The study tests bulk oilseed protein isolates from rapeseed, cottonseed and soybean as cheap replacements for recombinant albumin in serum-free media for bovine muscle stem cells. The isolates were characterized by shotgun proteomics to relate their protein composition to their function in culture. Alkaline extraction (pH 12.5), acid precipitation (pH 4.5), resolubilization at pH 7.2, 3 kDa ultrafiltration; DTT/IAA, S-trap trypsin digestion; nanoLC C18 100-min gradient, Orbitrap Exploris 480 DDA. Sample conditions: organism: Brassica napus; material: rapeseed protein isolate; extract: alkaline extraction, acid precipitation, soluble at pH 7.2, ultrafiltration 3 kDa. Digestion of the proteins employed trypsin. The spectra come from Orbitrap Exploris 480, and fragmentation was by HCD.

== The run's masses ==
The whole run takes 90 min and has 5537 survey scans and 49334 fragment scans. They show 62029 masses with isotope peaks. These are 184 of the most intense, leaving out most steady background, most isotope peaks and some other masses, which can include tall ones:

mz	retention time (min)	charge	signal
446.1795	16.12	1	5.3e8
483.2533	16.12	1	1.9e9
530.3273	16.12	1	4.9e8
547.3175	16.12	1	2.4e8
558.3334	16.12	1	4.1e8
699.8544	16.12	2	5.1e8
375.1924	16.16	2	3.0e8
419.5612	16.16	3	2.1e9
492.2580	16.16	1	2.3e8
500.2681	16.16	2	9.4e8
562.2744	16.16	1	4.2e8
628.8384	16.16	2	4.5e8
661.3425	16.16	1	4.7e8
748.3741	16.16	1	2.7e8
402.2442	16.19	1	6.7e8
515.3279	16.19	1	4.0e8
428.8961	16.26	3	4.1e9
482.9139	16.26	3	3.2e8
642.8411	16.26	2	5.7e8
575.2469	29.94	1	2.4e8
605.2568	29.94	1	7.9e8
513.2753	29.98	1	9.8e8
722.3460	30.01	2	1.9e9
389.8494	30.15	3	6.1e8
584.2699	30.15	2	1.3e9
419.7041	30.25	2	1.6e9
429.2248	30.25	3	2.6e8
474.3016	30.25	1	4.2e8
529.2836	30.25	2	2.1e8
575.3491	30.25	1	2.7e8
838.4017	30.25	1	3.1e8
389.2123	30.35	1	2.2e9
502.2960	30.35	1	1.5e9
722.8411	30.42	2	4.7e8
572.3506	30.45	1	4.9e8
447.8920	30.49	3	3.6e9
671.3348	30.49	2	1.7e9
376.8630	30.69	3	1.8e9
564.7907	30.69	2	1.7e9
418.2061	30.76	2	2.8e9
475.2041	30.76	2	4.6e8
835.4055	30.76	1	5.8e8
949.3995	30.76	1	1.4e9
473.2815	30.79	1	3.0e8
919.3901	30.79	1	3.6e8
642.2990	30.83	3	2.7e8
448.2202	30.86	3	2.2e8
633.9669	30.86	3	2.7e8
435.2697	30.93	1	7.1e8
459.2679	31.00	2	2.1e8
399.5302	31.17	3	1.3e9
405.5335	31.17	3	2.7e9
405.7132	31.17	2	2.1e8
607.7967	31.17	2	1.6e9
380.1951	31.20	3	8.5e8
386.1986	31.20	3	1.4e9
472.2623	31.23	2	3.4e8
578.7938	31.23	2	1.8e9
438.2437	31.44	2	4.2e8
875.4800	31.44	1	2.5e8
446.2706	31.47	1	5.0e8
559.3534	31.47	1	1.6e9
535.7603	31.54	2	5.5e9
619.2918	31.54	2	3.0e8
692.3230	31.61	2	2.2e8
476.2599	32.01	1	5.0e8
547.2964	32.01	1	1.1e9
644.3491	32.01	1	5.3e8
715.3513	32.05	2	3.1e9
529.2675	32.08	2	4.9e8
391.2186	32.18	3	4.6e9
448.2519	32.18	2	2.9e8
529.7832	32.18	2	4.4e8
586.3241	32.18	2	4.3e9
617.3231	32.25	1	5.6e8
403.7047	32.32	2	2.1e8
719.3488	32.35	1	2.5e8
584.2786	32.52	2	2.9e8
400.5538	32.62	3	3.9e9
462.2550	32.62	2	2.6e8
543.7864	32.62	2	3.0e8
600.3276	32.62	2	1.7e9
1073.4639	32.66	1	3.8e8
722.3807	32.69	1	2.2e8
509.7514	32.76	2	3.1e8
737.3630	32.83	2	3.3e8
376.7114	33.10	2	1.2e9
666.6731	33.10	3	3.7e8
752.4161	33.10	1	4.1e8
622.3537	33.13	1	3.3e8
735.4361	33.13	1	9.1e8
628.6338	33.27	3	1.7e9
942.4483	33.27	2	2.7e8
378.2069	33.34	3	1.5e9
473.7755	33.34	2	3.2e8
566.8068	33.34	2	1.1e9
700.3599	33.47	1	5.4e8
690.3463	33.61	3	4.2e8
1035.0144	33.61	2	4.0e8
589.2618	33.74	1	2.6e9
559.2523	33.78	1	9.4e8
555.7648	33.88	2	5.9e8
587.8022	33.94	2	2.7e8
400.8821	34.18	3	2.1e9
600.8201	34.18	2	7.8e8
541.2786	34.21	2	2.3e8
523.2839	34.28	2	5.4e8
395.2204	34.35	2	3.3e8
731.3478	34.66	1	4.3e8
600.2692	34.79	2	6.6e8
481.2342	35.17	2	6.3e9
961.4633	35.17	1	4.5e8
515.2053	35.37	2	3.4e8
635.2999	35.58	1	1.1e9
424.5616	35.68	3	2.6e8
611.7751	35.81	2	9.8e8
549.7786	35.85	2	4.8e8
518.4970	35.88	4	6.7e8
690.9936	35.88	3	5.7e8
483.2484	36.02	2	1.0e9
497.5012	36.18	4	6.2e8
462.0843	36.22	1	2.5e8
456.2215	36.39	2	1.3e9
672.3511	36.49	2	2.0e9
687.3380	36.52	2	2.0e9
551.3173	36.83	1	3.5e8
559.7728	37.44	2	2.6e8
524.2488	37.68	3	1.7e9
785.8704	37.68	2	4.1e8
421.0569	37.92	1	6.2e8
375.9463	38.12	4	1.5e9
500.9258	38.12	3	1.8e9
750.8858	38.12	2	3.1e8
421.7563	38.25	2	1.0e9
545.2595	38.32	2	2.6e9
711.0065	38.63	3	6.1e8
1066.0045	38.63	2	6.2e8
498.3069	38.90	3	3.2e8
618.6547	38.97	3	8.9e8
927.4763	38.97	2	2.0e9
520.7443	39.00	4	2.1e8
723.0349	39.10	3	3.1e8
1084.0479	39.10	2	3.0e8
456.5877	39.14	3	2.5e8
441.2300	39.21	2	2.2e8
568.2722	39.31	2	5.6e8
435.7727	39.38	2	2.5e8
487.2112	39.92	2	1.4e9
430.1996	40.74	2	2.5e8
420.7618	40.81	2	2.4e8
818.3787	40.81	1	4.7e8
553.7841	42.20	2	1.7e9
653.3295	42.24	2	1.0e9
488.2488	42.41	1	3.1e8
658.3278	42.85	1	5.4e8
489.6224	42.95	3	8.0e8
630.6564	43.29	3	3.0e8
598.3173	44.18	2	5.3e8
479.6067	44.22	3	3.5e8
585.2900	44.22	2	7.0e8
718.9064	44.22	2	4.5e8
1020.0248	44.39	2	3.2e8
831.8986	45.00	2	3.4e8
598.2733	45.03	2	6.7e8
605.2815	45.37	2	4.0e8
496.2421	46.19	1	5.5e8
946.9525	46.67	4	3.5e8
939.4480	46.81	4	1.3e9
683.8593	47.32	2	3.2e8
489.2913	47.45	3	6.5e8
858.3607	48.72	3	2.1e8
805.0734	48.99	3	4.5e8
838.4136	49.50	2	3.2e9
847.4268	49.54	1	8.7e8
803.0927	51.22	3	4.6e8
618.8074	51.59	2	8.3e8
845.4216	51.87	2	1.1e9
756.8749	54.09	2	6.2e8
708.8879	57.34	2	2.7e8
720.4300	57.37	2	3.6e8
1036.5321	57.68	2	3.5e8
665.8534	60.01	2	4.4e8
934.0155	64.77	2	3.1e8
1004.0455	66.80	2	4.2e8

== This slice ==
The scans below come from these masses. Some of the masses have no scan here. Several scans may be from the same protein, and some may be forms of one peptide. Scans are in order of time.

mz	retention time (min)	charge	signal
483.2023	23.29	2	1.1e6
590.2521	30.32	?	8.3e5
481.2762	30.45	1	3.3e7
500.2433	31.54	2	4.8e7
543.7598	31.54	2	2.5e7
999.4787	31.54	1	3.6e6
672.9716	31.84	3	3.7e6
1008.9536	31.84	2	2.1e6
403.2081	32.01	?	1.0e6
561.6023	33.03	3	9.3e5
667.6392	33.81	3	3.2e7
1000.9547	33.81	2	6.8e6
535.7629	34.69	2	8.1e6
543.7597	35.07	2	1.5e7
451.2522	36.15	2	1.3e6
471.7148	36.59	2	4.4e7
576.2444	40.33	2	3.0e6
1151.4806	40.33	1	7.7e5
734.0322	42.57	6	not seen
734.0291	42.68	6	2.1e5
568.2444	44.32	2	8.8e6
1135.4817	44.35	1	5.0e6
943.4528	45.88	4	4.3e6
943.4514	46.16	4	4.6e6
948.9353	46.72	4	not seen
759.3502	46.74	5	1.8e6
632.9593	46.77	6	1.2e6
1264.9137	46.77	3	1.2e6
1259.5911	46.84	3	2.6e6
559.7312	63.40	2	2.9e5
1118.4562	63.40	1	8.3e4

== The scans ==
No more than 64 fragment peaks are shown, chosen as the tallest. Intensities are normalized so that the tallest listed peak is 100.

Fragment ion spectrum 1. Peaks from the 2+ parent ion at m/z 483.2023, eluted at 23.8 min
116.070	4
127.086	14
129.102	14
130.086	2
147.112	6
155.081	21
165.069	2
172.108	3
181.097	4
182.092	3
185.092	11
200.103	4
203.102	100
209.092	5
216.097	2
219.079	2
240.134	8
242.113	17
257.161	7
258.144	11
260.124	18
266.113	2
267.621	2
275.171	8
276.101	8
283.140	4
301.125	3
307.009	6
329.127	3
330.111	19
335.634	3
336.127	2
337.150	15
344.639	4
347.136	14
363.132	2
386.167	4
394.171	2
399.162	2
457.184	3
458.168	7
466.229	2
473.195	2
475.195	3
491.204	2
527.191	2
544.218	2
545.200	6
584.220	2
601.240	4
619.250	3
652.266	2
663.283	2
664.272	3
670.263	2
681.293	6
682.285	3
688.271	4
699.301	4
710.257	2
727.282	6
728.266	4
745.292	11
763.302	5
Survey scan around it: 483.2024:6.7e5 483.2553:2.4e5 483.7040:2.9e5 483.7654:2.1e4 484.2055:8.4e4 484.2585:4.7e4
Peak annotations: 203.102 [y2 +PS] | 260.124 [y3 +G] | 491.204 [y6 +SGS] | 200.103 [b2 +QA] | 347.136 [b3 +M(+15.99)] | 475.195 [b4 +Q] | 619.250 [b6 +SG] | 763.302 [b8 +SG] | 185.092 [y2-H2O] | 242.113 [y3-H2O] | 386.167 [y5-H2O] | 473.195 [y6-H2O] | 182.092 [b2-H2O] | 283.140 [b3-CH4SO] | 329.127 [b3-H2O] | 330.111 [b3-NH3] | 457.184 [b4-H2O] | 458.168 [b4-NH3] | 544.218 [b5-H2O] | 545.200 [b5-NH3] | 601.240 [b6-H2O] | 688.271 [b7-H2O] | 699.301 [b8-CH4SO] | 745.292 [b8-H2O] | 172.108 [a2] | 127.086 [internal GP-CO] | 155.081 [internal GP] | 216.097 [internal QS] | 219.079 [internal AM(+15.99)] | 276.101 [internal M(+15.99)Q] | 363.132 [internal M(+15.99)QS]
Call: QAM(+15.99)QSGSGPS (99%)

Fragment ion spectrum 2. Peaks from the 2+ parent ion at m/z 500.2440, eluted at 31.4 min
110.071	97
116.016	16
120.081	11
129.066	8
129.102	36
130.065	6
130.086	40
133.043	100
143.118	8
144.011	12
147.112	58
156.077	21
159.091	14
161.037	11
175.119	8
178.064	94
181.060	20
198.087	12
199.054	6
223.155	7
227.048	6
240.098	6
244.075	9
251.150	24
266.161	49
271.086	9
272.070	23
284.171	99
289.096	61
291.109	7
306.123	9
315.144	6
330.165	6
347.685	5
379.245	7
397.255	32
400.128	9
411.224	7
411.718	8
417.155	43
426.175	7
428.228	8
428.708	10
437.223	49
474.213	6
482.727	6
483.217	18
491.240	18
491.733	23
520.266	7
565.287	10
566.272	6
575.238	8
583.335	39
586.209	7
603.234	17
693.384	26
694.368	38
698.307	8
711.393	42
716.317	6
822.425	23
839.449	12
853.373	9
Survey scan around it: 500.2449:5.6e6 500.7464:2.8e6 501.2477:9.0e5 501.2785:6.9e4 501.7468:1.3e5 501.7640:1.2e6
Peak annotations: 147.112 [y1 +K] | 284.171 [y2 +H] | 397.255 [y3 +L] | 583.335 [y4 +W] | 711.393 [y5 +Q] | 839.449 [y6 +Q] | 289.096 [b2 +C(+57.02)Q] | 417.155 [b3 +Q] | 603.234 [b4 +W] | 716.317 [b5 +L] | 853.373 [b6 +H] | 129.102 [y1-H2O] | 130.086 [y1-NH3] | 266.161 [y2-H2O] | 379.245 [y3-H2O] | 694.368 [y5-NH3] | 347.685 [y5-NH3(2+)] | 822.425 [y6-NH3] | 411.718 [y6-NH3(2+)] | 271.086 [b2-H2O] | 272.070 [b2-NH3] | 400.128 [b3-NH3] | 586.209 [b4-NH3] | 698.307 [b5-H2O] | 133.043 [a1] | 575.238 [a4] | 491.240 [precursor-H2O(2+)] | 491.733 [precursor-NH3(2+)] | 223.155 [internal LH-CO] | 251.150 [internal LH] | 315.144 [internal QW] | 428.228 [internal QWL] | 565.287 [internal QWLH] | 110.071 [Imm-H] | 159.091 [Imm-W]
Call: C(+57.02)QQWLHK (99%)

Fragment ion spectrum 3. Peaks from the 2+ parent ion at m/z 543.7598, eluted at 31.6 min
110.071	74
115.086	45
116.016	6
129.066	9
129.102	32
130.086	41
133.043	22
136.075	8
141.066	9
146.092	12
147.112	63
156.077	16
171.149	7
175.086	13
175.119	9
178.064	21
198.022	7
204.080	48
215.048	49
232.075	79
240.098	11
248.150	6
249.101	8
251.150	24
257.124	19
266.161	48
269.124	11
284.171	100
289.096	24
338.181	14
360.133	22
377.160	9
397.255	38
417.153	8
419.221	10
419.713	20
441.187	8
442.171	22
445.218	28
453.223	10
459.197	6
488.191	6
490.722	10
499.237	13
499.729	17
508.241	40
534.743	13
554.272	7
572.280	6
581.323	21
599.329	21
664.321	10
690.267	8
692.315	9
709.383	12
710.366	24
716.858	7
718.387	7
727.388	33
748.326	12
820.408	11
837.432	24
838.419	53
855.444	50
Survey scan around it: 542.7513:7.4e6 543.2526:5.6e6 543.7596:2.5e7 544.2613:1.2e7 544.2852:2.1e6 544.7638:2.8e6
Against scan 2, the neutral mass is about 87.03 Da heavier. The two peak together, so the shorter may have broken off the longer in the ion source. Shared peaks include scan 2's y1, y2 and y3. Shifted by that mass: scan 2's b4 to 690.267 (b5 here).
Peak annotations: 147.112 [y1 +K] | 284.171 [y2 +H] | 397.255 [y3 +L] | 599.329 [y4 +W(+15.99)] | 727.388 [y5 +Q] | 855.444 [y6 +Q] | 508.241 [y7(2+) +C(+57.02)] | 232.075 [b2 +AC(+57.02)] | 360.133 [b3 +Q] | 488.191 [b4 +Q] | 690.267 [b5 +W(+15.99)] | 129.102 [y1-H2O] | 130.086 [y1-NH3] | 266.161 [y2-H2O] | 710.366 [y5-NH3] | 838.419 [y6-NH3] | 419.713 [y6-NH3(2+)] | 499.729 [y7-NH3(2+)] | 204.080 [a2] | 251.150 [internal LH] | 257.124 [internal QQ] | 289.096 [internal C(+57.02)Q] | 417.153 [internal C(+57.02)QQ] | 453.223 [internal W(+15.99)LH] | 459.197 [internal QQW(+15.99)] | 572.280 [internal QQW(+15.99)L] | 110.071 [Imm-H] | 133.043 [Imm-C(cam)]
Call: AC(+57.02)QQW(+15.99)LHK (90%)

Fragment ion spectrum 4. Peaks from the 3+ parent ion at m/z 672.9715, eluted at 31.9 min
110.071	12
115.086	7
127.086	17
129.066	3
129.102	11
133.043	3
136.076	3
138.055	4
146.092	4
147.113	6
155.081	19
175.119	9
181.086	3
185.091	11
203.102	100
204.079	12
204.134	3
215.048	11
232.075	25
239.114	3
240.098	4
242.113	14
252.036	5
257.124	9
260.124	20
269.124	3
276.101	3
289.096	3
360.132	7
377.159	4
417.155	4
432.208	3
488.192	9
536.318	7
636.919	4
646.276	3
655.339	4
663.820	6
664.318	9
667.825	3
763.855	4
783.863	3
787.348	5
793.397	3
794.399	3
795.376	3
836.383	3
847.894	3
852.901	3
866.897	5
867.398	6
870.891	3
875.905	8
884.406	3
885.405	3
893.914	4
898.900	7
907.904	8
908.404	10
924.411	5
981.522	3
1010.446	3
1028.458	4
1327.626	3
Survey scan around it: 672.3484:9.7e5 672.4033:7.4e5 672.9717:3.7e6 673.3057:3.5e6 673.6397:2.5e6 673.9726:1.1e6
Relative to scan 3, this peptide measures about 930.39 Da heavier. Recurring here: that scan's b2, b3 and b4.
Peak annotations: 203.102 [y2 +PS] | 260.124 [y3 +G] | 232.075 [b2 +AC(+57.02)] | 360.132 [b3 +Q] | 488.192 [b4 +Q] | 787.348 [b6 +WL] | 924.411 [b7 +H] | 763.855 [b12(2+)] | 907.904 [b16(2+)] | 185.091 [y2-H2O] | 242.113 [y3-H2O] | 884.406 [y16-H2O(2+)] | 898.900 [b16-H2O(2+)] | 204.079 [a2] | 127.086 [internal GP-CO] | 155.081 [internal GP] | 257.124 [internal QQ] | 276.101 [internal M(+15.99)Q] | 289.096 [internal C(+57.02)Q] | 417.155 [internal C(+57.02)QQ] | 110.071 [Imm-H] | 133.043 [Imm-C(cam)] | 908.404 [b16(2+) 13C]
Call: AC(+57.02)QQWLHKQAM(+15.99)QSGSGPS (85%); alternatively other (15%)

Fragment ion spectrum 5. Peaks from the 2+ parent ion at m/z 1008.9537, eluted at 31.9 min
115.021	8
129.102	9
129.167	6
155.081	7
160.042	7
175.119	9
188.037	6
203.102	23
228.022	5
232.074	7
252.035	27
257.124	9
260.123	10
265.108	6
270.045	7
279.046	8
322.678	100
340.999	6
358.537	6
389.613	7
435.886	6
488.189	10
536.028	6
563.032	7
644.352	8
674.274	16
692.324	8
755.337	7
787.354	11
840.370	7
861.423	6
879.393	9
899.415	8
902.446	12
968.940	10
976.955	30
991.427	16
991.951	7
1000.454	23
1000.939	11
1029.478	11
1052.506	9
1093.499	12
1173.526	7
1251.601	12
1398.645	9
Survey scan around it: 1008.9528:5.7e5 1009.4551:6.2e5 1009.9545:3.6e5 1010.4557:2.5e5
Same neutral mass as scan 4, in a different charge state and at about the same time. The peaks in common include scan 4's b2, b4, b6, y2 and y3.
Peak annotations: 203.102 [y2 +PS] | 260.123 [y3 +G] | 1093.499 [y11] | 232.074 [b2 +AC(+57.02)] | 488.189 [b4 +QQ] | 674.274 [b5 +W] | 787.354 [b6 +L] | 1052.506 [b8 +HK] | 1251.601 [b10 +QA] | 1398.645 [b11 +M(+15.99)] | 879.393 [b15(2+)] | 755.337 [b12-NH3(2+)] | 976.955 [precursor-CH4SO(2+)]
Call: AC(+57.02)QQWLHKQAM(+15.99)QSGSGPS (99%)

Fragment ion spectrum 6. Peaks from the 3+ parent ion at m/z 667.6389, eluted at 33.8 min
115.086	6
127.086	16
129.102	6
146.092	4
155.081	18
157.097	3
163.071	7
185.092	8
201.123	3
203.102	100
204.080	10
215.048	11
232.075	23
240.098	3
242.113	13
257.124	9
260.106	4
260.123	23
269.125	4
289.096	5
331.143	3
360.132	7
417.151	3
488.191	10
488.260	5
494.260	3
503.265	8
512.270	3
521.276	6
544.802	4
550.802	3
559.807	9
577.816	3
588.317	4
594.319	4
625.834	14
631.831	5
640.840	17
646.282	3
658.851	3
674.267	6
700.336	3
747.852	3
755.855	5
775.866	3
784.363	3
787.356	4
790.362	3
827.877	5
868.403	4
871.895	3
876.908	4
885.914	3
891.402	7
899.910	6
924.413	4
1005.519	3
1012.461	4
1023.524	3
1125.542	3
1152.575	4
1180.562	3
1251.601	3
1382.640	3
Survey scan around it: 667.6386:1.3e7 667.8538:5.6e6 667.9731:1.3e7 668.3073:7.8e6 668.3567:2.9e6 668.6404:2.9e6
Compared with scan 4, this peptide measures about 16.00 Da lighter. The peaks in common include scan 4's b2, b3, b4, b6, b7, y2 and y3. Moved by the same mass, divided by the ion's charge: that scan's b12(2+) to 755.855, b16(2+) to 899.910.
Peak annotations: 203.102 [y2 +PS] | 260.123 [y3 +G] | 232.075 [b2 +AC(+57.02)] | 360.132 [b3 +Q] | 488.191 [b4 +Q] | 674.267 [b5 +W] | 787.356 [b6 +L] | 924.413 [b7 +H] | 1180.562 [b9 +KQ] | 1251.601 [b10 +A] | 1382.640 [b11 +M] | 755.855 [b12(2+) +Q] | 827.877 [b14(2+) +SG] | 899.910 [b16(2+) +SG] | 185.092 [y2-H2O] | 242.113 [y3-H2O] | 876.908 [y16-NH3(2+)] | 790.362 [b13-H2O(2+)] | 891.402 [b16-NH3(2+)] | 204.080 [a2] | 1152.575 [a9] | 127.086 [internal GP-CO] | 155.081 [internal GP] | 257.124 [internal QQ] | 260.106 [internal MQ] | 289.096 [internal C(+57.02)Q] | 331.143 [internal QAM] | 417.151 [internal C(+57.02)QQ]
Call: AC(+57.02)QQWLHKQAMQSGSGPS (99%)

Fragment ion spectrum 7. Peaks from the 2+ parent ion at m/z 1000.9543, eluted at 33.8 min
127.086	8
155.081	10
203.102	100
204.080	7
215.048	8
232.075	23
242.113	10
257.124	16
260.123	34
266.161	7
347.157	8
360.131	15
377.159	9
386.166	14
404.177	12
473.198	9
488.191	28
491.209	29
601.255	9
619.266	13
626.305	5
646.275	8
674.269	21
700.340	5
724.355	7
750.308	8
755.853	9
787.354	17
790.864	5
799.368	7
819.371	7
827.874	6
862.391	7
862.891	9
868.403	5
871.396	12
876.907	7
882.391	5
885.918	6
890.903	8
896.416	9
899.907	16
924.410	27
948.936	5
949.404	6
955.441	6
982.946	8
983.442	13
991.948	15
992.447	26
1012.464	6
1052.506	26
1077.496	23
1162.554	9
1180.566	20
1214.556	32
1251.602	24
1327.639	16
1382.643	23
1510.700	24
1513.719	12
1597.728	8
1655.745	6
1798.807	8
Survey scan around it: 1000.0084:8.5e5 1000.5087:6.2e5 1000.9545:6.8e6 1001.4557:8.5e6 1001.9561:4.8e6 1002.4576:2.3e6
The same neutral mass as scan 6, at another charge and at about the same time. The peaks in common include scan 6's b9, b10, b11, b12(2+), b14(2+), b16(2+), y2 and y3.
Peak annotations: 203.102 [y2 +PS] | 260.123 [y3 +G] | 347.157 [y4 +S] | 404.177 [y5 +G] | 491.209 [y6 +S] | 619.266 [y7 +Q] | 750.308 [y8 +M] | 949.404 [y10 +QA] | 1077.496 [y11 +K] | 1214.556 [y12 +H] | 1327.639 [y13 +L] | 1513.719 [y14 +W] | 232.075 [b2 +AC(+57.02)] | 360.131 [b3 +Q] | 488.191 [b4 +Q] | 674.269 [b5 +W] | 787.354 [b6 +L] | 924.410 [b7 +H] | 1052.506 [b8 +K] | 1180.566 [b9 +Q] | 1251.602 [b10 +A] | 626.305 [b10(2+)] | 1382.643 [b11 +M] | 1510.700 [b12 +Q] | 755.853 [b12(2+)] | 1597.728 [b13 +S] | 799.368 [b13(2+)] | 827.874 [b14(2+) +G] | 871.396 [b15(2+) +S] | 1798.807 [b16 +G] | 899.907 [b16(2+)] | 242.113 [y3-H2O] | 386.166 [y5-H2O] | 473.198 [y6-H2O] | 601.255 [y7-H2O] | 876.907 [y16-NH3(2+)] | 1162.554 [b9-H2O] | 790.864 [b13-NH3(2+)] | 819.371 [b14-NH3(2+)] | 862.391 [b15-H2O(2+)] | 862.891 [b15-NH3(2+)] | 890.903 [b16-H2O(2+)] | 204.080 [a2] | 646.275 [a5] | 896.416 [a7] | 991.948 [precursor-H2O(2+)] | 992.447 [precursor-NH3(2+)] | 127.086 [internal GP-CO] | 155.081 [internal GP] | 257.124 [internal QQ] | 266.161 [internal HK]
Call: AC(+57.02)QQWLHKQAMQSGSGPS (99%)

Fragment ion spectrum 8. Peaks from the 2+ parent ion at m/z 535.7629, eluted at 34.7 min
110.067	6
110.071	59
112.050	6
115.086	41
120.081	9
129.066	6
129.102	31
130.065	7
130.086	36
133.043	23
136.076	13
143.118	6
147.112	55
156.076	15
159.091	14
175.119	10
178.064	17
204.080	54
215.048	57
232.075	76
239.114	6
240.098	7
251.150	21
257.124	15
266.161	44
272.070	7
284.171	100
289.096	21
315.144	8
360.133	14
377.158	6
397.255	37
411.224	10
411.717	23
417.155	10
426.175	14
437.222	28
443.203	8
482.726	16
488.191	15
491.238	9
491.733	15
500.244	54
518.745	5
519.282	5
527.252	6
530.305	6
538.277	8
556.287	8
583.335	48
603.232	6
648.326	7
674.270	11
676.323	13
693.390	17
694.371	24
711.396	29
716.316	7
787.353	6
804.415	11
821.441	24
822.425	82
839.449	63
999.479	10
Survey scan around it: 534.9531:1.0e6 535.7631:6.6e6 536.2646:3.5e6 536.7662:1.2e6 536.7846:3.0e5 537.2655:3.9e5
Relative to scan 3, this peptide measures about 15.99 Da lighter. Shared peaks include scan 3's b2, b3, b4, y1, y2 and y3. Shifted by that mass, divided by the ion's charge: that scan's b5 to 674.270, y4 to 583.335, y5 to 711.396, y6 to 839.449, y7(2+) to 500.244.
Peak annotations: 147.112 [y1 +K] | 284.171 [y2 +H] | 397.255 [y3 +L] | 583.335 [y4 +W] | 711.396 [y5 +Q] | 839.449 [y6 +Q] | 999.479 [y7 +C(+57.02)] | 500.244 [y7(2+)] | 232.075 [b2 +AC(+57.02)] | 360.133 [b3 +Q] | 488.191 [b4 +Q] | 674.270 [b5 +W] | 787.353 [b6 +L] | 129.102 [y1-H2O] | 130.086 [y1-NH3] | 266.161 [y2-H2O] | 694.371 [y5-NH3] | 822.425 [y6-NH3] | 411.717 [y6-NH3(2+)] | 491.733 [y7-NH3(2+)] | 204.080 [a2] | 527.252 [precursor-NH3(2+)] | 251.150 [internal LH] | 257.124 [internal QQ] | 289.096 [internal C(+57.02)Q] | 315.144 [internal QW] | 417.155 [internal C(+57.02)QQ] | 443.203 [internal QQW] | 556.287 [internal QQWL] | 603.232 [internal C(+57.02)QQW] | 110.071 [Imm-H] | 133.043 [Imm-C(cam)] | 159.091 [Imm-W]
Call: AC(+57.02)QQWLHK (99%)

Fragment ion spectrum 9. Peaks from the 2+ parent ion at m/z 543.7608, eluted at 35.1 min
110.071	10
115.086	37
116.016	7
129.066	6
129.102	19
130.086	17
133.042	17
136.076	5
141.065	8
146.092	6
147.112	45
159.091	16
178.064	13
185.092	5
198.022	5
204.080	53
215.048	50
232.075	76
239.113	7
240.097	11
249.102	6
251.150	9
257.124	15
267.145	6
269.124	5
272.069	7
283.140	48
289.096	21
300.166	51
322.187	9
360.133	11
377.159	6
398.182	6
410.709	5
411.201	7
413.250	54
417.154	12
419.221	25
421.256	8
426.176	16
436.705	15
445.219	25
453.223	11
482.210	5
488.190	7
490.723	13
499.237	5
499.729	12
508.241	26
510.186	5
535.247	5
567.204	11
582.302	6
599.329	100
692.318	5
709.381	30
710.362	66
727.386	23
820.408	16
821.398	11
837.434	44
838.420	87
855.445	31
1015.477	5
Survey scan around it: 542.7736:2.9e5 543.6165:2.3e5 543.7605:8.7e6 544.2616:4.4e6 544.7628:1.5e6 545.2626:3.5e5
The same precursor as scan 3, but 3 min later. A modification may sit on another residue here, which would move the fragments between the two sites. The peaks in common include scan 3's b2, b3, b4, y1, y4, y5, y6 and y7(2+).
Peak annotations: 147.112 [y1 +K] | 300.166 [y2 +H(+15.99)] | 413.250 [y3 +L] | 599.329 [y4 +W] | 727.386 [y5 +Q] | 855.445 [y6 +Q] | 1015.477 [y7 +C(+57.02)] | 508.241 [y7(2+)] | 232.075 [b2 +AC(+57.02)] | 360.133 [b3 +Q] | 488.190 [b4 +Q] | 129.102 [y1-H2O] | 130.086 [y1-NH3] | 283.140 [y2-NH3] | 582.302 [y4-NH3] | 710.362 [y5-NH3] | 838.420 [y6-NH3] | 499.729 [y7-NH3(2+)] | 204.080 [a2] | 535.247 [precursor-NH3(2+)] | 257.124 [internal QQ] | 267.145 [internal LH(+15.99)] | 289.096 [internal C(+57.02)Q] | 417.154 [internal C(+57.02)QQ] | 453.223 [internal WLH(+15.99)] | 110.071 [Imm-H] | 133.042 [Imm-C(cam)] | 159.091 [Imm-W]
Call: AC(+57.02)QQWLH(+15.99)K (75%); alternatively other (25%)

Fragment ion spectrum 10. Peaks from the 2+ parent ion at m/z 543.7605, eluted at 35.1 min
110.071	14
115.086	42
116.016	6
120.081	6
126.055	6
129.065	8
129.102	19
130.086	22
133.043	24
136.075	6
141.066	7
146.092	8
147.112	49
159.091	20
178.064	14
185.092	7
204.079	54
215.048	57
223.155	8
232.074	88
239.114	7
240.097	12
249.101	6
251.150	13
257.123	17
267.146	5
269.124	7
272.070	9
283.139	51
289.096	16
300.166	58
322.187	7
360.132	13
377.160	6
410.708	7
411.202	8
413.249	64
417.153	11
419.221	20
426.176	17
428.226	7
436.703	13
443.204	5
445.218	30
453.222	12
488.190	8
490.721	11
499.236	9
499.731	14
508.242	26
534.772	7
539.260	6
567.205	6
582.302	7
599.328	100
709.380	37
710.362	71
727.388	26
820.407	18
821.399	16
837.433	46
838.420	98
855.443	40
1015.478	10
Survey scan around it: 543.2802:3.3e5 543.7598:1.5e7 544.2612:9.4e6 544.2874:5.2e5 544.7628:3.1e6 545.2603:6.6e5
Same precursor as scan 3, but 3 min later. A modification may sit on another residue here, which would move the fragments between the two sites. The peaks in common include scan 3's b2, b3, b4, y1, y4, y5, y6 and y7(2+).
Peak annotations: 147.112 [y1 +K] | 300.166 [y2 +H(+15.99)] | 413.249 [y3 +L] | 599.328 [y4 +W] | 727.388 [y5 +Q] | 855.443 [y6 +Q] | 428.226 [y6(2+)] | 1015.478 [y7 +C(+57.02)] | 508.242 [y7(2+)] | 232.074 [b2 +AC(+57.02)] | 360.132 [b3 +Q] | 488.190 [b4 +Q] | 129.102 [y1-H2O] | 130.086 [y1-NH3] | 283.139 [y2-NH3] | 582.302 [y4-NH3] | 710.362 [y5-NH3] | 838.420 [y6-NH3] | 499.731 [y7-NH3(2+)] | 204.079 [a2] | 257.123 [internal QQ] | 267.146 [internal LH(+15.99)] | 289.096 [internal C(+57.02)Q] | 417.153 [internal C(+57.02)QQ] | 443.204 [internal QQW] | 453.222 [internal WLH(+15.99)] | 110.071 [Imm-H] | 133.043 [Imm-C(cam)] | 159.091 [Imm-W]
Call: AC(+57.02)QQWLH(+15.99)K (75%); alternatively other (25%)

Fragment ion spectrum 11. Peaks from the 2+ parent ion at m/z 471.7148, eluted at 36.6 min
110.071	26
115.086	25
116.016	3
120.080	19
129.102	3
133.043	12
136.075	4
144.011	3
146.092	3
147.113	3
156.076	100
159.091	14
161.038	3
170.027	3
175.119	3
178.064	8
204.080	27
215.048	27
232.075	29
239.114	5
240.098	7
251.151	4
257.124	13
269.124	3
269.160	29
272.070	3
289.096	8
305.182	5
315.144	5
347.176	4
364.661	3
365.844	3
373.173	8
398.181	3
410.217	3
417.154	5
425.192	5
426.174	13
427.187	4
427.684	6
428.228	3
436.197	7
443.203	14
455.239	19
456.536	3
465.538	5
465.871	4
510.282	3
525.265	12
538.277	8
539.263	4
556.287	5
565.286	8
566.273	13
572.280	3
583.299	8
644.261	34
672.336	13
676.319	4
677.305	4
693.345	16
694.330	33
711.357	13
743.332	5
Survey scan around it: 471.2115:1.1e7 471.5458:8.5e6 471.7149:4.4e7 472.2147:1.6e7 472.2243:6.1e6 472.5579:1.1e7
Peak annotations: 156.076 [y1 +H] | 269.160 [y2 +L] | 455.239 [y3 +W] | 583.299 [y4 +Q] | 711.357 [y5 +Q] | 436.197 [y6(2+) +C(+57.02)] | 232.075 [b2 +AC(+57.02)] | 251.151 [y2-H2O] | 565.286 [y4-H2O] | 566.273 [y4-NH3] | 694.330 [y5-NH3] | 427.684 [y6-NH3(2+)] | 204.080 [a2] | 257.124 [internal QQ] | 289.096 [internal C(+57.02)Q] | 315.144 [internal QW] | 417.154 [internal C(+57.02)QQ] | 428.228 [internal QWL] | 443.203 [internal QQW] | 556.287 [internal QQWL] | 110.071 [Imm-H] | 133.043 [Imm-C(cam)] | 159.091 [Imm-W]
Call: AC(+57.02)QQWLH (50%); alternatively AC(+57.02)QQWIH (50%)
The I/L forms fit the peaks equally well.

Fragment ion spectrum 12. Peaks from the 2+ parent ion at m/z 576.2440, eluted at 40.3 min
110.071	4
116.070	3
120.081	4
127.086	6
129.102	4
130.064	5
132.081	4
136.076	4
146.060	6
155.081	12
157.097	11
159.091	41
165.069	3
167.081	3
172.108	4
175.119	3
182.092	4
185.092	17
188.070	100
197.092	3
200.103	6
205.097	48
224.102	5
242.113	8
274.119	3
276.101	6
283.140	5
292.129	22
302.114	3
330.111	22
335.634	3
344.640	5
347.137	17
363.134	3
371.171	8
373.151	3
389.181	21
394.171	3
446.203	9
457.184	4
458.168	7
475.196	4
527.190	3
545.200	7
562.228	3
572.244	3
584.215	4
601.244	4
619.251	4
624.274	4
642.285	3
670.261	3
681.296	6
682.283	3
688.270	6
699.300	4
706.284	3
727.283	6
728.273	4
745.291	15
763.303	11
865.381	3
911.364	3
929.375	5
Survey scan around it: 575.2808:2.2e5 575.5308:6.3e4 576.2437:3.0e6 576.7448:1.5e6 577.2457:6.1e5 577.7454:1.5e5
Against scan 1, this peptide measures about 186.08 Da heavier. Shared peaks include scan 1's b2, b3, b4, b6 and b8. Moved by the same mass: scan 1's y2 to 389.181 (y3 here), y3 to 446.203 (y4 here).
Peak annotations: 205.097 [y1 +W] | 292.129 [y2 +S] | 389.181 [y3 +P] | 446.203 [y4 +G] | 200.103 [b2 +QA] | 347.137 [b3 +M(+15.99)] | 475.196 [b4 +Q] | 562.228 [b5 +S] | 619.251 [b6 +G] | 706.284 [b7 +S] | 763.303 [b8 +G] | 274.119 [y2-H2O] | 371.171 [y3-H2O] | 572.244 [y6-H2O] | 182.092 [b2-H2O] | 283.140 [b3-CH4SO] | 330.111 [b3-NH3] | 457.184 [b4-H2O] | 458.168 [b4-NH3] | 545.200 [b5-NH3] | 601.244 [b6-H2O] | 642.285 [b7-CH4SO] | 688.270 [b7-H2O] | 699.300 [b8-CH4SO] | 745.291 [b8-H2O] | 929.375 [b10-H2O] | 172.108 [a2] | 127.086 [internal GP-CO] | 155.081 [internal GP] | 157.097 [internal PS-CO] | 167.081 [internal PS-H2O] | 185.092 [internal PS] | 224.102 [internal SGP-H2O] | 242.113 [internal SGP] | 276.101 [internal M(+15.99)Q] | 363.134 [internal M(+15.99)QS] | 159.091 [Imm-W]
Call: QAM(+15.99)QSGSGPSW (99%)

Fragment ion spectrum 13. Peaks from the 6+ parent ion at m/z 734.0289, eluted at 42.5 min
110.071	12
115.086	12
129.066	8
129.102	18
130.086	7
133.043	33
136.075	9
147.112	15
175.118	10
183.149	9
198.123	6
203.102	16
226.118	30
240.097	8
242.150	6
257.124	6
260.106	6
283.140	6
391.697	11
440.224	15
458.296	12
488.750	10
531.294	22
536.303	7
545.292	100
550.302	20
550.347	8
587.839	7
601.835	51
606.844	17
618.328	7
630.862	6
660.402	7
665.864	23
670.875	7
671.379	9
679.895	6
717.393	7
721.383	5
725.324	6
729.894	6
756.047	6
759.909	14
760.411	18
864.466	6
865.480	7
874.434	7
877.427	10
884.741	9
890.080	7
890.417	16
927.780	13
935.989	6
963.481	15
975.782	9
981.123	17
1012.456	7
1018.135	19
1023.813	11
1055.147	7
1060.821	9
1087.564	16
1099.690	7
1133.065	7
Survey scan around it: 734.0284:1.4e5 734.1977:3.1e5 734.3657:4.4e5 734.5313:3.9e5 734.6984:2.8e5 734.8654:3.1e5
Peak annotations: 147.112 [y1 +K] | 660.402 [y7] | 1099.690 [y11] | 550.347 [y11(2+)] | 679.895 [y13(2+) +VC(+57.02)] | 759.909 [y14(2+) +C(+57.02)] | 226.118 [b2 +PQ] | 283.140 [b3 +G] | 550.302 [b10(2+)] | 606.844 [b11(2+) +L] | 670.875 [b12(2+) +Q] | 890.417 [b22(3+)] | 129.102 [y1-H2O] | 130.086 [y1-NH3] | 671.379 [y13-NH3(2+)] | 198.123 [a2] | 110.071 [Imm-H] | 133.043 [Imm-C(cam)] | 760.411 [y14(2+) 13C]
Call: PQGPQQRPPLLQQC(+57.02)C(+57.02)N(+0.98)ELHQEEPLC(+57.02)VC(+57.02)PTLKGASKAVK selected as M+2 (45%); alternatively PQGPQQRPPLLQQC(+57.02)C(+57.02)NELHQEEPLC(+57.02)VC(+57.02)PTLKGASKAVK selected as M+3 (20%); alternatively PQGPQQRPPLLQQC(+57.02)C(+57.02)NELHQ(+0.98)EEPLC(+57.02)VC(+57.02)PTLKGASKAVK selected as M+2 (10%); alternatively PQGPQQRPPLLQQ(+0.98)C(+57.02)C(+57.02)NELHQEEPLC(+57.02)VC(+57.02)PTLKGASKAVK selected as M+2 (10%)
The extra dalton could be deamidation or an isotope peak.

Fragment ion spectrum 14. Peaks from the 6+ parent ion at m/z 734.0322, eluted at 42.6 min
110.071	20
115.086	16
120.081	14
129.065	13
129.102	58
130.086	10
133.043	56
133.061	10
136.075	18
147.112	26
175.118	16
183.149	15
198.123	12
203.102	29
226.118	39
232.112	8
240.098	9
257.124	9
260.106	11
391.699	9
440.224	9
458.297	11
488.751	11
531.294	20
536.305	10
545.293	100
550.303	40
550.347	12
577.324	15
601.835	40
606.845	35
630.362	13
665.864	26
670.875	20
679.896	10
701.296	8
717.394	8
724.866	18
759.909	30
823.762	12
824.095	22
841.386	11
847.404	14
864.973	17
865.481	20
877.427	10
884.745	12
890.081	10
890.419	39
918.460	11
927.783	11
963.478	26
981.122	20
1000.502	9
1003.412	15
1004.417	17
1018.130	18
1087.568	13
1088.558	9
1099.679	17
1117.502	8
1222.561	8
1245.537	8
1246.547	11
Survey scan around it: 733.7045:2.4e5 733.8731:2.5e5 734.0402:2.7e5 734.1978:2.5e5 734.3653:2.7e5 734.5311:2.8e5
Peak annotations: 147.112 [y1 +K] | 1099.679 [y11] | 550.347 [y11(2+)] | 630.362 [y12(2+) +C(+57.02)] | 679.896 [y13(2+) +V] | 759.909 [y14(2+) +C(+57.02)] | 864.973 [y16(2+) +PL] | 226.118 [b2 +PQ] | 550.303 [b10(2+)] | 606.845 [b11(2+) +L] | 670.875 [b12(2+) +Q] | 847.404 [b21(3+)] | 890.419 [b22(3+) +E] | 129.102 [y1-H2O] | 130.086 [y1-NH3] | 198.123 [a2] | 110.071 [Imm-H] | 133.043 [Imm-C(cam)] | 865.481 [y16(2+) 13C]
Call: PQGPQQRPPLLQQC(+57.02)C(+57.02)N(+0.98)ELHQEEPLC(+57.02)VC(+57.02)PTLKGASKAVK selected as M+2 (50%); alternatively PQGPQQRPPLLQQC(+57.02)C(+57.02)NELHQ(+0.98)EEPLC(+57.02)VC(+57.02)PTLKGASKAVK selected as M+2 (15%); alternatively PQGPQQRPPLLQQC(+57.02)C(+57.02)NELHQEEPLC(+57.02)VC(+57.02)PTLKGASKAVK selected as M+3 (10%); alternatively PQGPQQRPPLLQQ(+0.98)C(+57.02)C(+57.02)NELHQEEPLC(+57.02)VC(+57.02)PTLKGASKAVK selected as M+2 (10%)
The extra dalton could be deamidation or an isotope peak.

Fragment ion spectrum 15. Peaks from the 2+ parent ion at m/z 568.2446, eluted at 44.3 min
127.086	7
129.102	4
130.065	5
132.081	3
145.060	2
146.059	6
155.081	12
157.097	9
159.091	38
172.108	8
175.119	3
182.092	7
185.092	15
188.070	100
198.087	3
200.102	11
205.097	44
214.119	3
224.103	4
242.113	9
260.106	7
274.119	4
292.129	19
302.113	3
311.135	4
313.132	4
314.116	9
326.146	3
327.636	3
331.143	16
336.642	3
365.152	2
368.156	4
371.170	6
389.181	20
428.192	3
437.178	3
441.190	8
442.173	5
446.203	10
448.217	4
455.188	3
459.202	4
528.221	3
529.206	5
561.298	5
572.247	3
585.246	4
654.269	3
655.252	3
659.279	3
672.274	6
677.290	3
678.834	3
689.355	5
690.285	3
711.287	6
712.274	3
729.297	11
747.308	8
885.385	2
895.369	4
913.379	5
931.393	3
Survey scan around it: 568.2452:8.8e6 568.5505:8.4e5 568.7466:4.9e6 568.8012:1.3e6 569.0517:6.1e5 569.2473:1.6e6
Against scan 12, this peptide measures about 16.00 Da lighter. Shared peaks include scan 12's b2, y1, y2, y3 and y4. Shifted by that mass: that scan's b3 to 331.143, b4 to 459.202, b7 to 690.285, b8 to 747.308.
Peak annotations: 205.097 [y1 +W] | 292.129 [y2 +S] | 389.181 [y3 +P] | 446.203 [y4 +G] | 677.290 [y7 +SGS] | 200.102 [b2 +QA] | 331.143 [b3 +M] | 459.202 [b4 +Q] | 690.285 [b7 +SGS] | 747.308 [b8 +G] | 931.393 [b10 +PS] | 274.119 [y2-H2O] | 371.170 [y3-H2O] | 428.192 [y4-H2O] | 572.247 [y6-H2O] | 659.279 [y7-H2O] | 182.092 [b2-H2O] | 313.132 [b3-H2O] | 314.116 [b3-NH3] | 441.190 [b4-H2O] | 442.173 [b4-NH3] | 528.221 [b5-H2O] | 529.206 [b5-NH3] | 585.246 [b6-H2O] | 672.274 [b7-H2O] | 729.297 [b8-H2O] | 913.379 [b10-H2O] | 172.108 [a2] | 127.086 [internal GP-CO] | 145.060 [internal SG] | 155.081 [internal GP] | 157.097 [internal PS-CO] | 185.092 [internal PS] | 224.103 [internal SGP-H2O] | 242.113 [internal SGP] | 260.106 [internal MQ] | 159.091 [Imm-W]
Call: QAMQSGSGPSW (99%)

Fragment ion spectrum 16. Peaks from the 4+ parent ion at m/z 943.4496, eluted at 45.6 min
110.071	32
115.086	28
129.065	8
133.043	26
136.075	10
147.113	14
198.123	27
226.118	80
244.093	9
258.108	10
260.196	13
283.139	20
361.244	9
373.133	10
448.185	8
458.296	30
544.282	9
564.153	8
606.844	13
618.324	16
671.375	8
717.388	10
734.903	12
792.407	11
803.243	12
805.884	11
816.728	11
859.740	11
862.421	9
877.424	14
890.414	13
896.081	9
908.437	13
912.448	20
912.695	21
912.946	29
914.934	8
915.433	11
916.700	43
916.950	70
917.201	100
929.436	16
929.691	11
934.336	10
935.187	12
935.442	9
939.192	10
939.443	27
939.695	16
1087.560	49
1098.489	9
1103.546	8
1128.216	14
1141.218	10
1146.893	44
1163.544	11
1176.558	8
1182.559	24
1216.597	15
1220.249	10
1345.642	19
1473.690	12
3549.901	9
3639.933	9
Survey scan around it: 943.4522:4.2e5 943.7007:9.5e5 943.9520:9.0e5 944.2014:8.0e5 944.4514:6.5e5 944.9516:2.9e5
Peak annotations: -
Call: none found

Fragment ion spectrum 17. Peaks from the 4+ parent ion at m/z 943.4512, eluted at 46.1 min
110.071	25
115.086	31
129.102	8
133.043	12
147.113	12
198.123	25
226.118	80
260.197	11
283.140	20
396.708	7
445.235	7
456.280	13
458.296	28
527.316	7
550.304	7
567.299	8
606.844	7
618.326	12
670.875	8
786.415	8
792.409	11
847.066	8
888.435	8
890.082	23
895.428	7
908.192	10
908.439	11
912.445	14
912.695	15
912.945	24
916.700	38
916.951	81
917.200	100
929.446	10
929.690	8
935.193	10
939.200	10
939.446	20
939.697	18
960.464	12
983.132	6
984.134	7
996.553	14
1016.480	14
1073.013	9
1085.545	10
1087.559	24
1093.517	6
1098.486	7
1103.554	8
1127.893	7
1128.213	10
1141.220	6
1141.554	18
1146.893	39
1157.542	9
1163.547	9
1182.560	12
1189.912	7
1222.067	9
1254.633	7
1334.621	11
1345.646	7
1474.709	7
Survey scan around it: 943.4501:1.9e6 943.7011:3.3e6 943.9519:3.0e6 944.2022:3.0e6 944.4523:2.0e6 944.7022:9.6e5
Peak annotations: 147.113 [y1 +K] | 260.197 [y2 +L] | 458.296 [y4 +PT] | 618.326 [y5 +C(+57.02)] | 1103.554 [y9] | 1163.547 [y28(3+)] | 1182.560 [y29(3+) +G] | 226.118 [b2 +PQ] | 283.140 [b3 +G] | 792.409 [b7] | 396.708 [b7(2+)] | 445.235 [b8(2+) +P] | 550.304 [b10(2+) +PL] | 606.844 [b11(2+) +L] | 670.875 [b12(2+) +Q] | 1016.480 [b17(2+)] | 1073.013 [b18(2+) +L] | 1141.554 [b19(2+) +H] | 847.066 [b21(3+) +QE] | 1334.621 [b22(2+) +E] | 890.082 [b22(3+)] | 129.102 [y1-H2O] | 1085.545 [y9-H2O] | 198.123 [a2] | 939.200 [precursor-NH3(4+)] | 110.071 [Imm-H] | 133.043 [Imm-C(cam)] | 939.446 [precursor-NH3(4+) 13C] | 939.697 [precursor-NH3(4+) 13C2]
Call: PQGPQQRPPLLQQC(+57.02)C(+57.02)NELHQEEP(+15.99)LC(+57.02)VC(+57.02)PTLK (65%); alternatively PQGPQQRPPLLQQC(+57.02)C(+57.02)NELH(+15.99)QEEPLC(+57.02)VC(+57.02)PTLK (5%); alternatively other (30%)
Too few site-determining ions to place the modification firmly.

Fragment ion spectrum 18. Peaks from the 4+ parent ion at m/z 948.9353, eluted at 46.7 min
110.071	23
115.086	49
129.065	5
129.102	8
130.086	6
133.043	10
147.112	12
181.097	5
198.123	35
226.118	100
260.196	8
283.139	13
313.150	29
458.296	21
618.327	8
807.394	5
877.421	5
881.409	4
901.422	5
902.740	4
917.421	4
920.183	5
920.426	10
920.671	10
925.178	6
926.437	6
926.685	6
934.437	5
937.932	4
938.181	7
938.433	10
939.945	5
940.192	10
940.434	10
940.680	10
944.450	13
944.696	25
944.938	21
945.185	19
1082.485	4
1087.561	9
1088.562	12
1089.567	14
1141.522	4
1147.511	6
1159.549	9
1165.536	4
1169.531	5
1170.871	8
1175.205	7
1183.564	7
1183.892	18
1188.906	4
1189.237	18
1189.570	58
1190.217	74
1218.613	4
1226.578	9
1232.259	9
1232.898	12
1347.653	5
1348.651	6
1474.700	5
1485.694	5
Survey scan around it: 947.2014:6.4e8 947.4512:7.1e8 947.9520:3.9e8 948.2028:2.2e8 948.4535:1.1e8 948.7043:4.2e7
Peak annotations: 147.112 [y1 +K] | 260.196 [y2 +L] | 458.296 [y4 +PT] | 618.327 [y5 +C(+57.02)] | 877.421 [y7 +C(+57.02)V] | 1087.561 [y9 +PL] | 1170.871 [y28(3+)] | 226.118 [b2 +PQ] | 283.139 [b3 +G] | 129.102 [y1-H2O] | 130.086 [y1-NH3] | 198.123 [a2] | 110.071 [Imm-H] | 133.043 [Imm-C(cam)] | 1088.562 [y9 13C] | 1089.567 [y9 13C2]
Call: PQGPQQRPPLLQQC(+57.02)C(+57.02)NELHQEEPLC(+57.02)VC(+57.02)PTLK with a calcium ion in place of two protons (+37.947 Da) (unlocalised) (40%); alternatively other (60%)

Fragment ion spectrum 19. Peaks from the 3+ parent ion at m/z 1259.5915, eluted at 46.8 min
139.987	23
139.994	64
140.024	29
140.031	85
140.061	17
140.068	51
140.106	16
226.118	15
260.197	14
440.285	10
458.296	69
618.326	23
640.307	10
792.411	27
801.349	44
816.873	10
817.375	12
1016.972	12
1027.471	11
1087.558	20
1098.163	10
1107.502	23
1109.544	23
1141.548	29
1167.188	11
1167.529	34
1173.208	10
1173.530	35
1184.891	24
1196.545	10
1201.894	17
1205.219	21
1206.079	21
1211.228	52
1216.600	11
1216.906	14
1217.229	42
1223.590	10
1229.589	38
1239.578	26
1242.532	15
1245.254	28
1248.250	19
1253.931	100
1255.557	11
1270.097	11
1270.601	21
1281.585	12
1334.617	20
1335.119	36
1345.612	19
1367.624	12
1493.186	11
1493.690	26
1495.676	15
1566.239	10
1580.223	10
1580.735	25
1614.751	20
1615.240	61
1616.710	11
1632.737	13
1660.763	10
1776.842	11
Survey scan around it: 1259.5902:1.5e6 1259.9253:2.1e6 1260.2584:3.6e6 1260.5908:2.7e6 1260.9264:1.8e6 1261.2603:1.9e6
Peak annotations: 260.197 [y2 +LK] | 458.296 [y4 +PT] | 618.326 [y5 +C(+57.02)] | 1087.558 [y9] | 1367.624 [y11 +EE(+21.98)] | 1495.676 [y12 +Q] | 1632.737 [y13 +H] | 816.873 [y13(2+)] | 1493.186 [y24(2+)] | 226.118 [b2 +PQ] | 792.411 [b7] | 1141.548 [b19(2+)] | 1270.097 [b21(2+) +QE] | 1345.612 [b22(2+) +E(+21.98)] | 1580.223 [b26(2+)] | 440.285 [y4-H2O] | 1614.751 [y13-H2O] | 1253.931 [precursor-NH3(3+)] | 817.375 [y13(2+) 13C] | 1270.601 [b21(2+) 13C] | 1493.690 [y24(2+) 13C] | 1580.735 [b26(2+) 13C]
Call: PQGPQQRPPLLQQC(+57.02)C(+57.02)NELHQEEPLC(+57.02)VC(+57.02)PTLK, carrying a sodium ion in place of a proton (+21.982 Da) at an undetermined site (40%); alternatively other (60%)

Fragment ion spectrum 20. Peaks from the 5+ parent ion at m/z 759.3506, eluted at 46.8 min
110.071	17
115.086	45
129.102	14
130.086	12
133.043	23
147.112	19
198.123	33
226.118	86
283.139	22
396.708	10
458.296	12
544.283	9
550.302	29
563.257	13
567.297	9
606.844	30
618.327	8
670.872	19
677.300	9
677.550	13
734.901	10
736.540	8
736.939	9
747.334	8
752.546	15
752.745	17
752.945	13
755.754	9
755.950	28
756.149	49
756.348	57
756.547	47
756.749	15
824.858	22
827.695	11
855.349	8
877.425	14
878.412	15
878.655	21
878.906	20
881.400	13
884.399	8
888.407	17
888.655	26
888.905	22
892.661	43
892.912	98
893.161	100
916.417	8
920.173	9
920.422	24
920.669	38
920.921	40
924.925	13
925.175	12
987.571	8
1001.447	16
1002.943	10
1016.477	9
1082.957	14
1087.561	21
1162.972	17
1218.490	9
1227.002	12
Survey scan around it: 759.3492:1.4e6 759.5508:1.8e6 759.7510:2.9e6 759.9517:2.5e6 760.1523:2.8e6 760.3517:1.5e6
Peak annotations: 147.112 [y1 +K] | 458.296 [y4 +PTL] | 618.327 [y5 +C(+57.02)] | 877.425 [y7 +C(+57.02)V] | 1087.561 [y9 +PL] | 544.283 [y9(2+)] | 824.858 [y13(2+)] | 881.400 [y14(2+) +L] | 1002.943 [y16(2+) +NE] | 1082.957 [y17(2+) +C(+57.02)] | 1162.972 [y18(2+) +C(+57.02)] | 1227.002 [y19(2+) +Q] | 226.118 [b2 +PQ] | 283.139 [b3 +G] | 396.708 [b7(2+)] | 550.302 [b10(2+) +PPL] | 606.844 [b11(2+) +L] | 670.872 [b12(2+) +Q] | 734.901 [b13(2+) +Q] | 1016.477 [b17(2+)] | 129.102 [y1-H2O] | 130.086 [y1-NH3] | 747.334 [y12-H2O(2+)] | 1218.490 [y19-NH3(2+)] | 198.123 [a2] | 755.754 [precursor-H2O(5+)] | 755.950 [precursor-NH3(5+)] | 110.071 [Imm-H] | 133.043 [Imm-C(cam)] | 756.149 [precursor-NH3(5+) 13C] | 756.348 [precursor-NH3(5+) 13C2] | 756.547 [precursor-NH3(5+) 13C3]
Call: PQGPQQRPPLLQQC(+57.02)C(+57.02)NELHQEEPLC(+57.02)VC(+57.02)PTLK plus a potassium ion in place of a proton (+37.956 Da), site not determined (90%)

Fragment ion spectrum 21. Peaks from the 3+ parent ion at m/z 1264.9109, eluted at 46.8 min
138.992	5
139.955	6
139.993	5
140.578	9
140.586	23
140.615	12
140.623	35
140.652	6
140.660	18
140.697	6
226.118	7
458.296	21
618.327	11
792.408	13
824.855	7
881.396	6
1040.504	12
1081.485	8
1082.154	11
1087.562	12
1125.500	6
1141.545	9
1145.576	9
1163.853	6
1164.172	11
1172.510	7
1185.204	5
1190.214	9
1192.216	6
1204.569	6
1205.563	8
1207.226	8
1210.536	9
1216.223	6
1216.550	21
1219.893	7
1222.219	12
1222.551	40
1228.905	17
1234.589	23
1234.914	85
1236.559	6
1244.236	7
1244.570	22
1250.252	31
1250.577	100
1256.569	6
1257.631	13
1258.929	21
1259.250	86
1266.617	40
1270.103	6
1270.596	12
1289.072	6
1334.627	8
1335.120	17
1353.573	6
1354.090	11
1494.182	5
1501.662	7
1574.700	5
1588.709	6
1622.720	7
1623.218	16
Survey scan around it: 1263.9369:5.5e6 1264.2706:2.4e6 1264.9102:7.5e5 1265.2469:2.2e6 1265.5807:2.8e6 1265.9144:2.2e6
Peak annotations: 458.296 [y4] | 618.327 [y5 +C(+57.02)] | 1087.562 [y9] | 824.855 [y13(2+)] | 881.396 [y14(2+) +L] | 226.118 [b2 +PQ] | 792.408 [b7] | 1141.545 [b19(2+)] | 1205.563 [b20(2+) +Q] | 1289.072 [b21(2+) +E(+37.95)] | 1353.573 [b22(2+) +E] | 1258.929 [precursor-H2O(3+)] | 1259.250 [precursor-NH3(3+)]
Call: PQGPQQRPPLLQQC(+57.02)C(+57.02)NELHQEEPLC(+57.02)VC(+57.02)PTLK and a calcium ion in place of two protons (+37.947 Da), position not fixed by the fragments (40%); alternatively other (60%)

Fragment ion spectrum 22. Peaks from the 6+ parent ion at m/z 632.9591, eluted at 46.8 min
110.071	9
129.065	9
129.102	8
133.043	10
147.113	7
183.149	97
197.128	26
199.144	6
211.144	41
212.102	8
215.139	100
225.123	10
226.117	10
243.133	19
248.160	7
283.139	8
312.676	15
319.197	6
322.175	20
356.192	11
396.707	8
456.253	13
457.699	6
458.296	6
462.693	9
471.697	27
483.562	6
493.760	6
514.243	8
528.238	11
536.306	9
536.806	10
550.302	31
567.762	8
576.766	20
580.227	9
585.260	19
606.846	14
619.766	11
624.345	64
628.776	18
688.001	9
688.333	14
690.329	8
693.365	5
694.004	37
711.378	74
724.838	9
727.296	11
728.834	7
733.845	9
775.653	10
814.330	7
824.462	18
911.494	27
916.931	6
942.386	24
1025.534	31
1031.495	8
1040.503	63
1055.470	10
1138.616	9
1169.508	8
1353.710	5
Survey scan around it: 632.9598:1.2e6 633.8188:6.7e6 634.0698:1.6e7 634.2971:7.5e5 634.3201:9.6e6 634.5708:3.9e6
Peak annotations: 147.113 [y1 +K] | 458.296 [y4 +PTL] | 775.653 [y18(3+)] | 226.117 [b2 +PQ] | 283.139 [b3 +G] | 396.707 [b7(2+)] | 493.760 [b9(2+) +PP] | 550.302 [b10(2+) +L] | 606.846 [b11(2+) +L] | 129.102 [y1-H2O] | 110.071 [Imm-H] | 133.043 [Imm-C(cam)]
Call: PQGPQQRPPLLQQC(+57.02)C(+57.02)NELHQEEPLC(+57.02)VC(+57.02)PTLK and a calcium ion in place of two protons (+37.947 Da), position not fixed by the fragments (40%); alternatively other (60%)

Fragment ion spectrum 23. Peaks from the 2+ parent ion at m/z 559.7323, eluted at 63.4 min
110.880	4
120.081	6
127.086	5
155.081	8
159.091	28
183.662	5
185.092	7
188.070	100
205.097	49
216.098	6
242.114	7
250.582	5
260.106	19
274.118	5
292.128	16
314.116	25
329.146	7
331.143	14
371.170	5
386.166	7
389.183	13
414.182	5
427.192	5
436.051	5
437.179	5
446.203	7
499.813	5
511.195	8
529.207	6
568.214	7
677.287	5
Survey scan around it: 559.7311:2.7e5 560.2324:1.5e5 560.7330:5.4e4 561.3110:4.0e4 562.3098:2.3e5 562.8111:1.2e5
Compared with scan 15, this peptide measures about 17.02 Da lighter. Shared peaks include scan 15's y1, y2, y3, y4 and y7. Shifted by that mass: scan 15's b3 to 314.116.
Peak annotations: 205.097 [y1 +W] | 292.128 [y2 +S] | 389.183 [y3 +P] | 446.203 [y4 +G] | 677.287 [y7 +SGS] | 314.116 [b3 +(-17.03)-QAM] | 529.207 [b5 +QS] | 274.118 [y2-H2O] | 371.170 [y3-H2O] | 511.195 [b5-H2O] | 568.214 [b6-H2O] | 155.081 [a2] | 185.092 [internal PS] | 216.098 [internal QS] | 242.114 [internal SGP] | 260.106 [internal MQ] | 329.146 [internal SGPS] | 331.143 [internal AMQ] | 159.091 [Imm-W]
Call: (-17.03)-QAMQSGSGPSW (99%)

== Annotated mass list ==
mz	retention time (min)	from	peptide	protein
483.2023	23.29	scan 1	QAM(+15.99)QSGSGPS	NAP1 (or a close relative)
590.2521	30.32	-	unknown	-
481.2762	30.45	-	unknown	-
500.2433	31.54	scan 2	C(+57.02)QQWLHK	NAP1 (or a close relative)
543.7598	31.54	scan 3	AC(+57.02)QQW(+15.99)LHK	NAP1 (or a close relative)
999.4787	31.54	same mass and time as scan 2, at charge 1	C(+57.02)QQWLHK	NAP1 (or a close relative)
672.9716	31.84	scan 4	AC(+57.02)QQWLHKQAM(+15.99)QSGSGPS	NAP1 (or a close relative)
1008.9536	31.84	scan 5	AC(+57.02)QQWLHKQAM(+15.99)QSGSGPS	NAP1 (or a close relative)
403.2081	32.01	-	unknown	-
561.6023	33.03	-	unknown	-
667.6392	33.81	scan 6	AC(+57.02)QQWLHKQAMQSGSGPS	NAP1 (or a close relative)
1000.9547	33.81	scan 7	AC(+57.02)QQWLHKQAMQSGSGPS	NAP1 (or a close relative)
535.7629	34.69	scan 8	AC(+57.02)QQWLHK	NAP1 (or a close relative)
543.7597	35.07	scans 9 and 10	AC(+57.02)QQWLH(+15.99)K (uncertain)	NAP1 (or a close relative), if the peptide is right
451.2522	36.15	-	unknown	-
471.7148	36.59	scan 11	AC(+57.02)QQWLH (I or L uncertain)	NAP1 (or a close relative)
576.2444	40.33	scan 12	QAM(+15.99)QSGSGPSW	NAP1 (or a close relative)
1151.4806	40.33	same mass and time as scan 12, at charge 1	QAM(+15.99)QSGSGPSW	NAP1 (or a close relative)
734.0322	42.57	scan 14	PQGPQQRPPLLQQC(+57.02)C(+57.02)N(+0.98)ELHQEEPLC(+57.02)VC(+57.02)PTLKGASKAVK selected as M+2 (uncertain)	NAP1 (or a close relative)
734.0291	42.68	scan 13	PQGPQQRPPLLQQC(+57.02)C(+57.02)N(+0.98)ELHQEEPLC(+57.02)VC(+57.02)PTLKGASKAVK selected as M+2 (uncertain)	NAP1 (or a close relative)
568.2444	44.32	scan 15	QAMQSGSGPSW	NAP1 (or a close relative)
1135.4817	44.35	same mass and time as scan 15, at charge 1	QAMQSGSGPSW	NAP1 (or a close relative)
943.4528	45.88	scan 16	unknown	-
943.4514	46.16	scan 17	PQGPQQRPPLLQQC(+57.02)C(+57.02)NELHQEEP(+15.99)LC(+57.02)VC(+57.02)PTLK (uncertain)	NAP1 (or a close relative), if the peptide is right
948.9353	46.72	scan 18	PQGPQQRPPLLQQC(+57.02)C(+57.02)NELHQEEPLC(+57.02)VC(+57.02)PTLK with a calcium ion in place of two protons (+37.947 Da); the site is not settled (only a guess)	NAP1 (or a close relative), if the peptide is right
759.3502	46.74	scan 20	PQGPQQRPPLLQQC(+57.02)C(+57.02)NELHQEEPLC(+57.02)VC(+57.02)PTLK with a potassium ion in place of a proton (+37.956 Da) (unlocalised)	NAP1 (or a close relative)
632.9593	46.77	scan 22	PQGPQQRPPLLQQC(+57.02)C(+57.02)NELHQEEPLC(+57.02)VC(+57.02)PTLK + a calcium ion in place of two protons (+37.947 Da) (site open) (only a guess)	NAP1 (or a close relative), if the peptide is right
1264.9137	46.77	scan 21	PQGPQQRPPLLQQC(+57.02)C(+57.02)NELHQEEPLC(+57.02)VC(+57.02)PTLK, carrying a calcium ion in place of two protons (+37.947 Da) at an undetermined site (only a guess)	NAP1 (or a close relative), if the peptide is right
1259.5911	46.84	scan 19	PQGPQQRPPLLQQC(+57.02)C(+57.02)NELHQEEPLC(+57.02)VC(+57.02)PTLK, carrying a sodium ion in place of a proton (+21.982 Da) at an undetermined site (only a guess)	NAP1 (or a close relative), if the peptide is right
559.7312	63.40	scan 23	(-17.03)-QAMQSGSGPSW	NAP1 (or a close relative)
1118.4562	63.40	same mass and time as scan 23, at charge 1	(-17.03)-QAMQSGSGPSW	NAP1 (or a close relative)

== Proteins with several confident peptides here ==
- Scans 1, 2, 3, 4, 5, 6, 7, 8, 11, 12, 13, 14, 15, 20 and 23: 8 peptides of Napin (NAP1, P17333). These scans cover residues 59-77 and 92-129 of its 180 residues. Each could also come from a close relative. Scans 9, 10, 17, 18, 19, 21 and 22 may belong here too.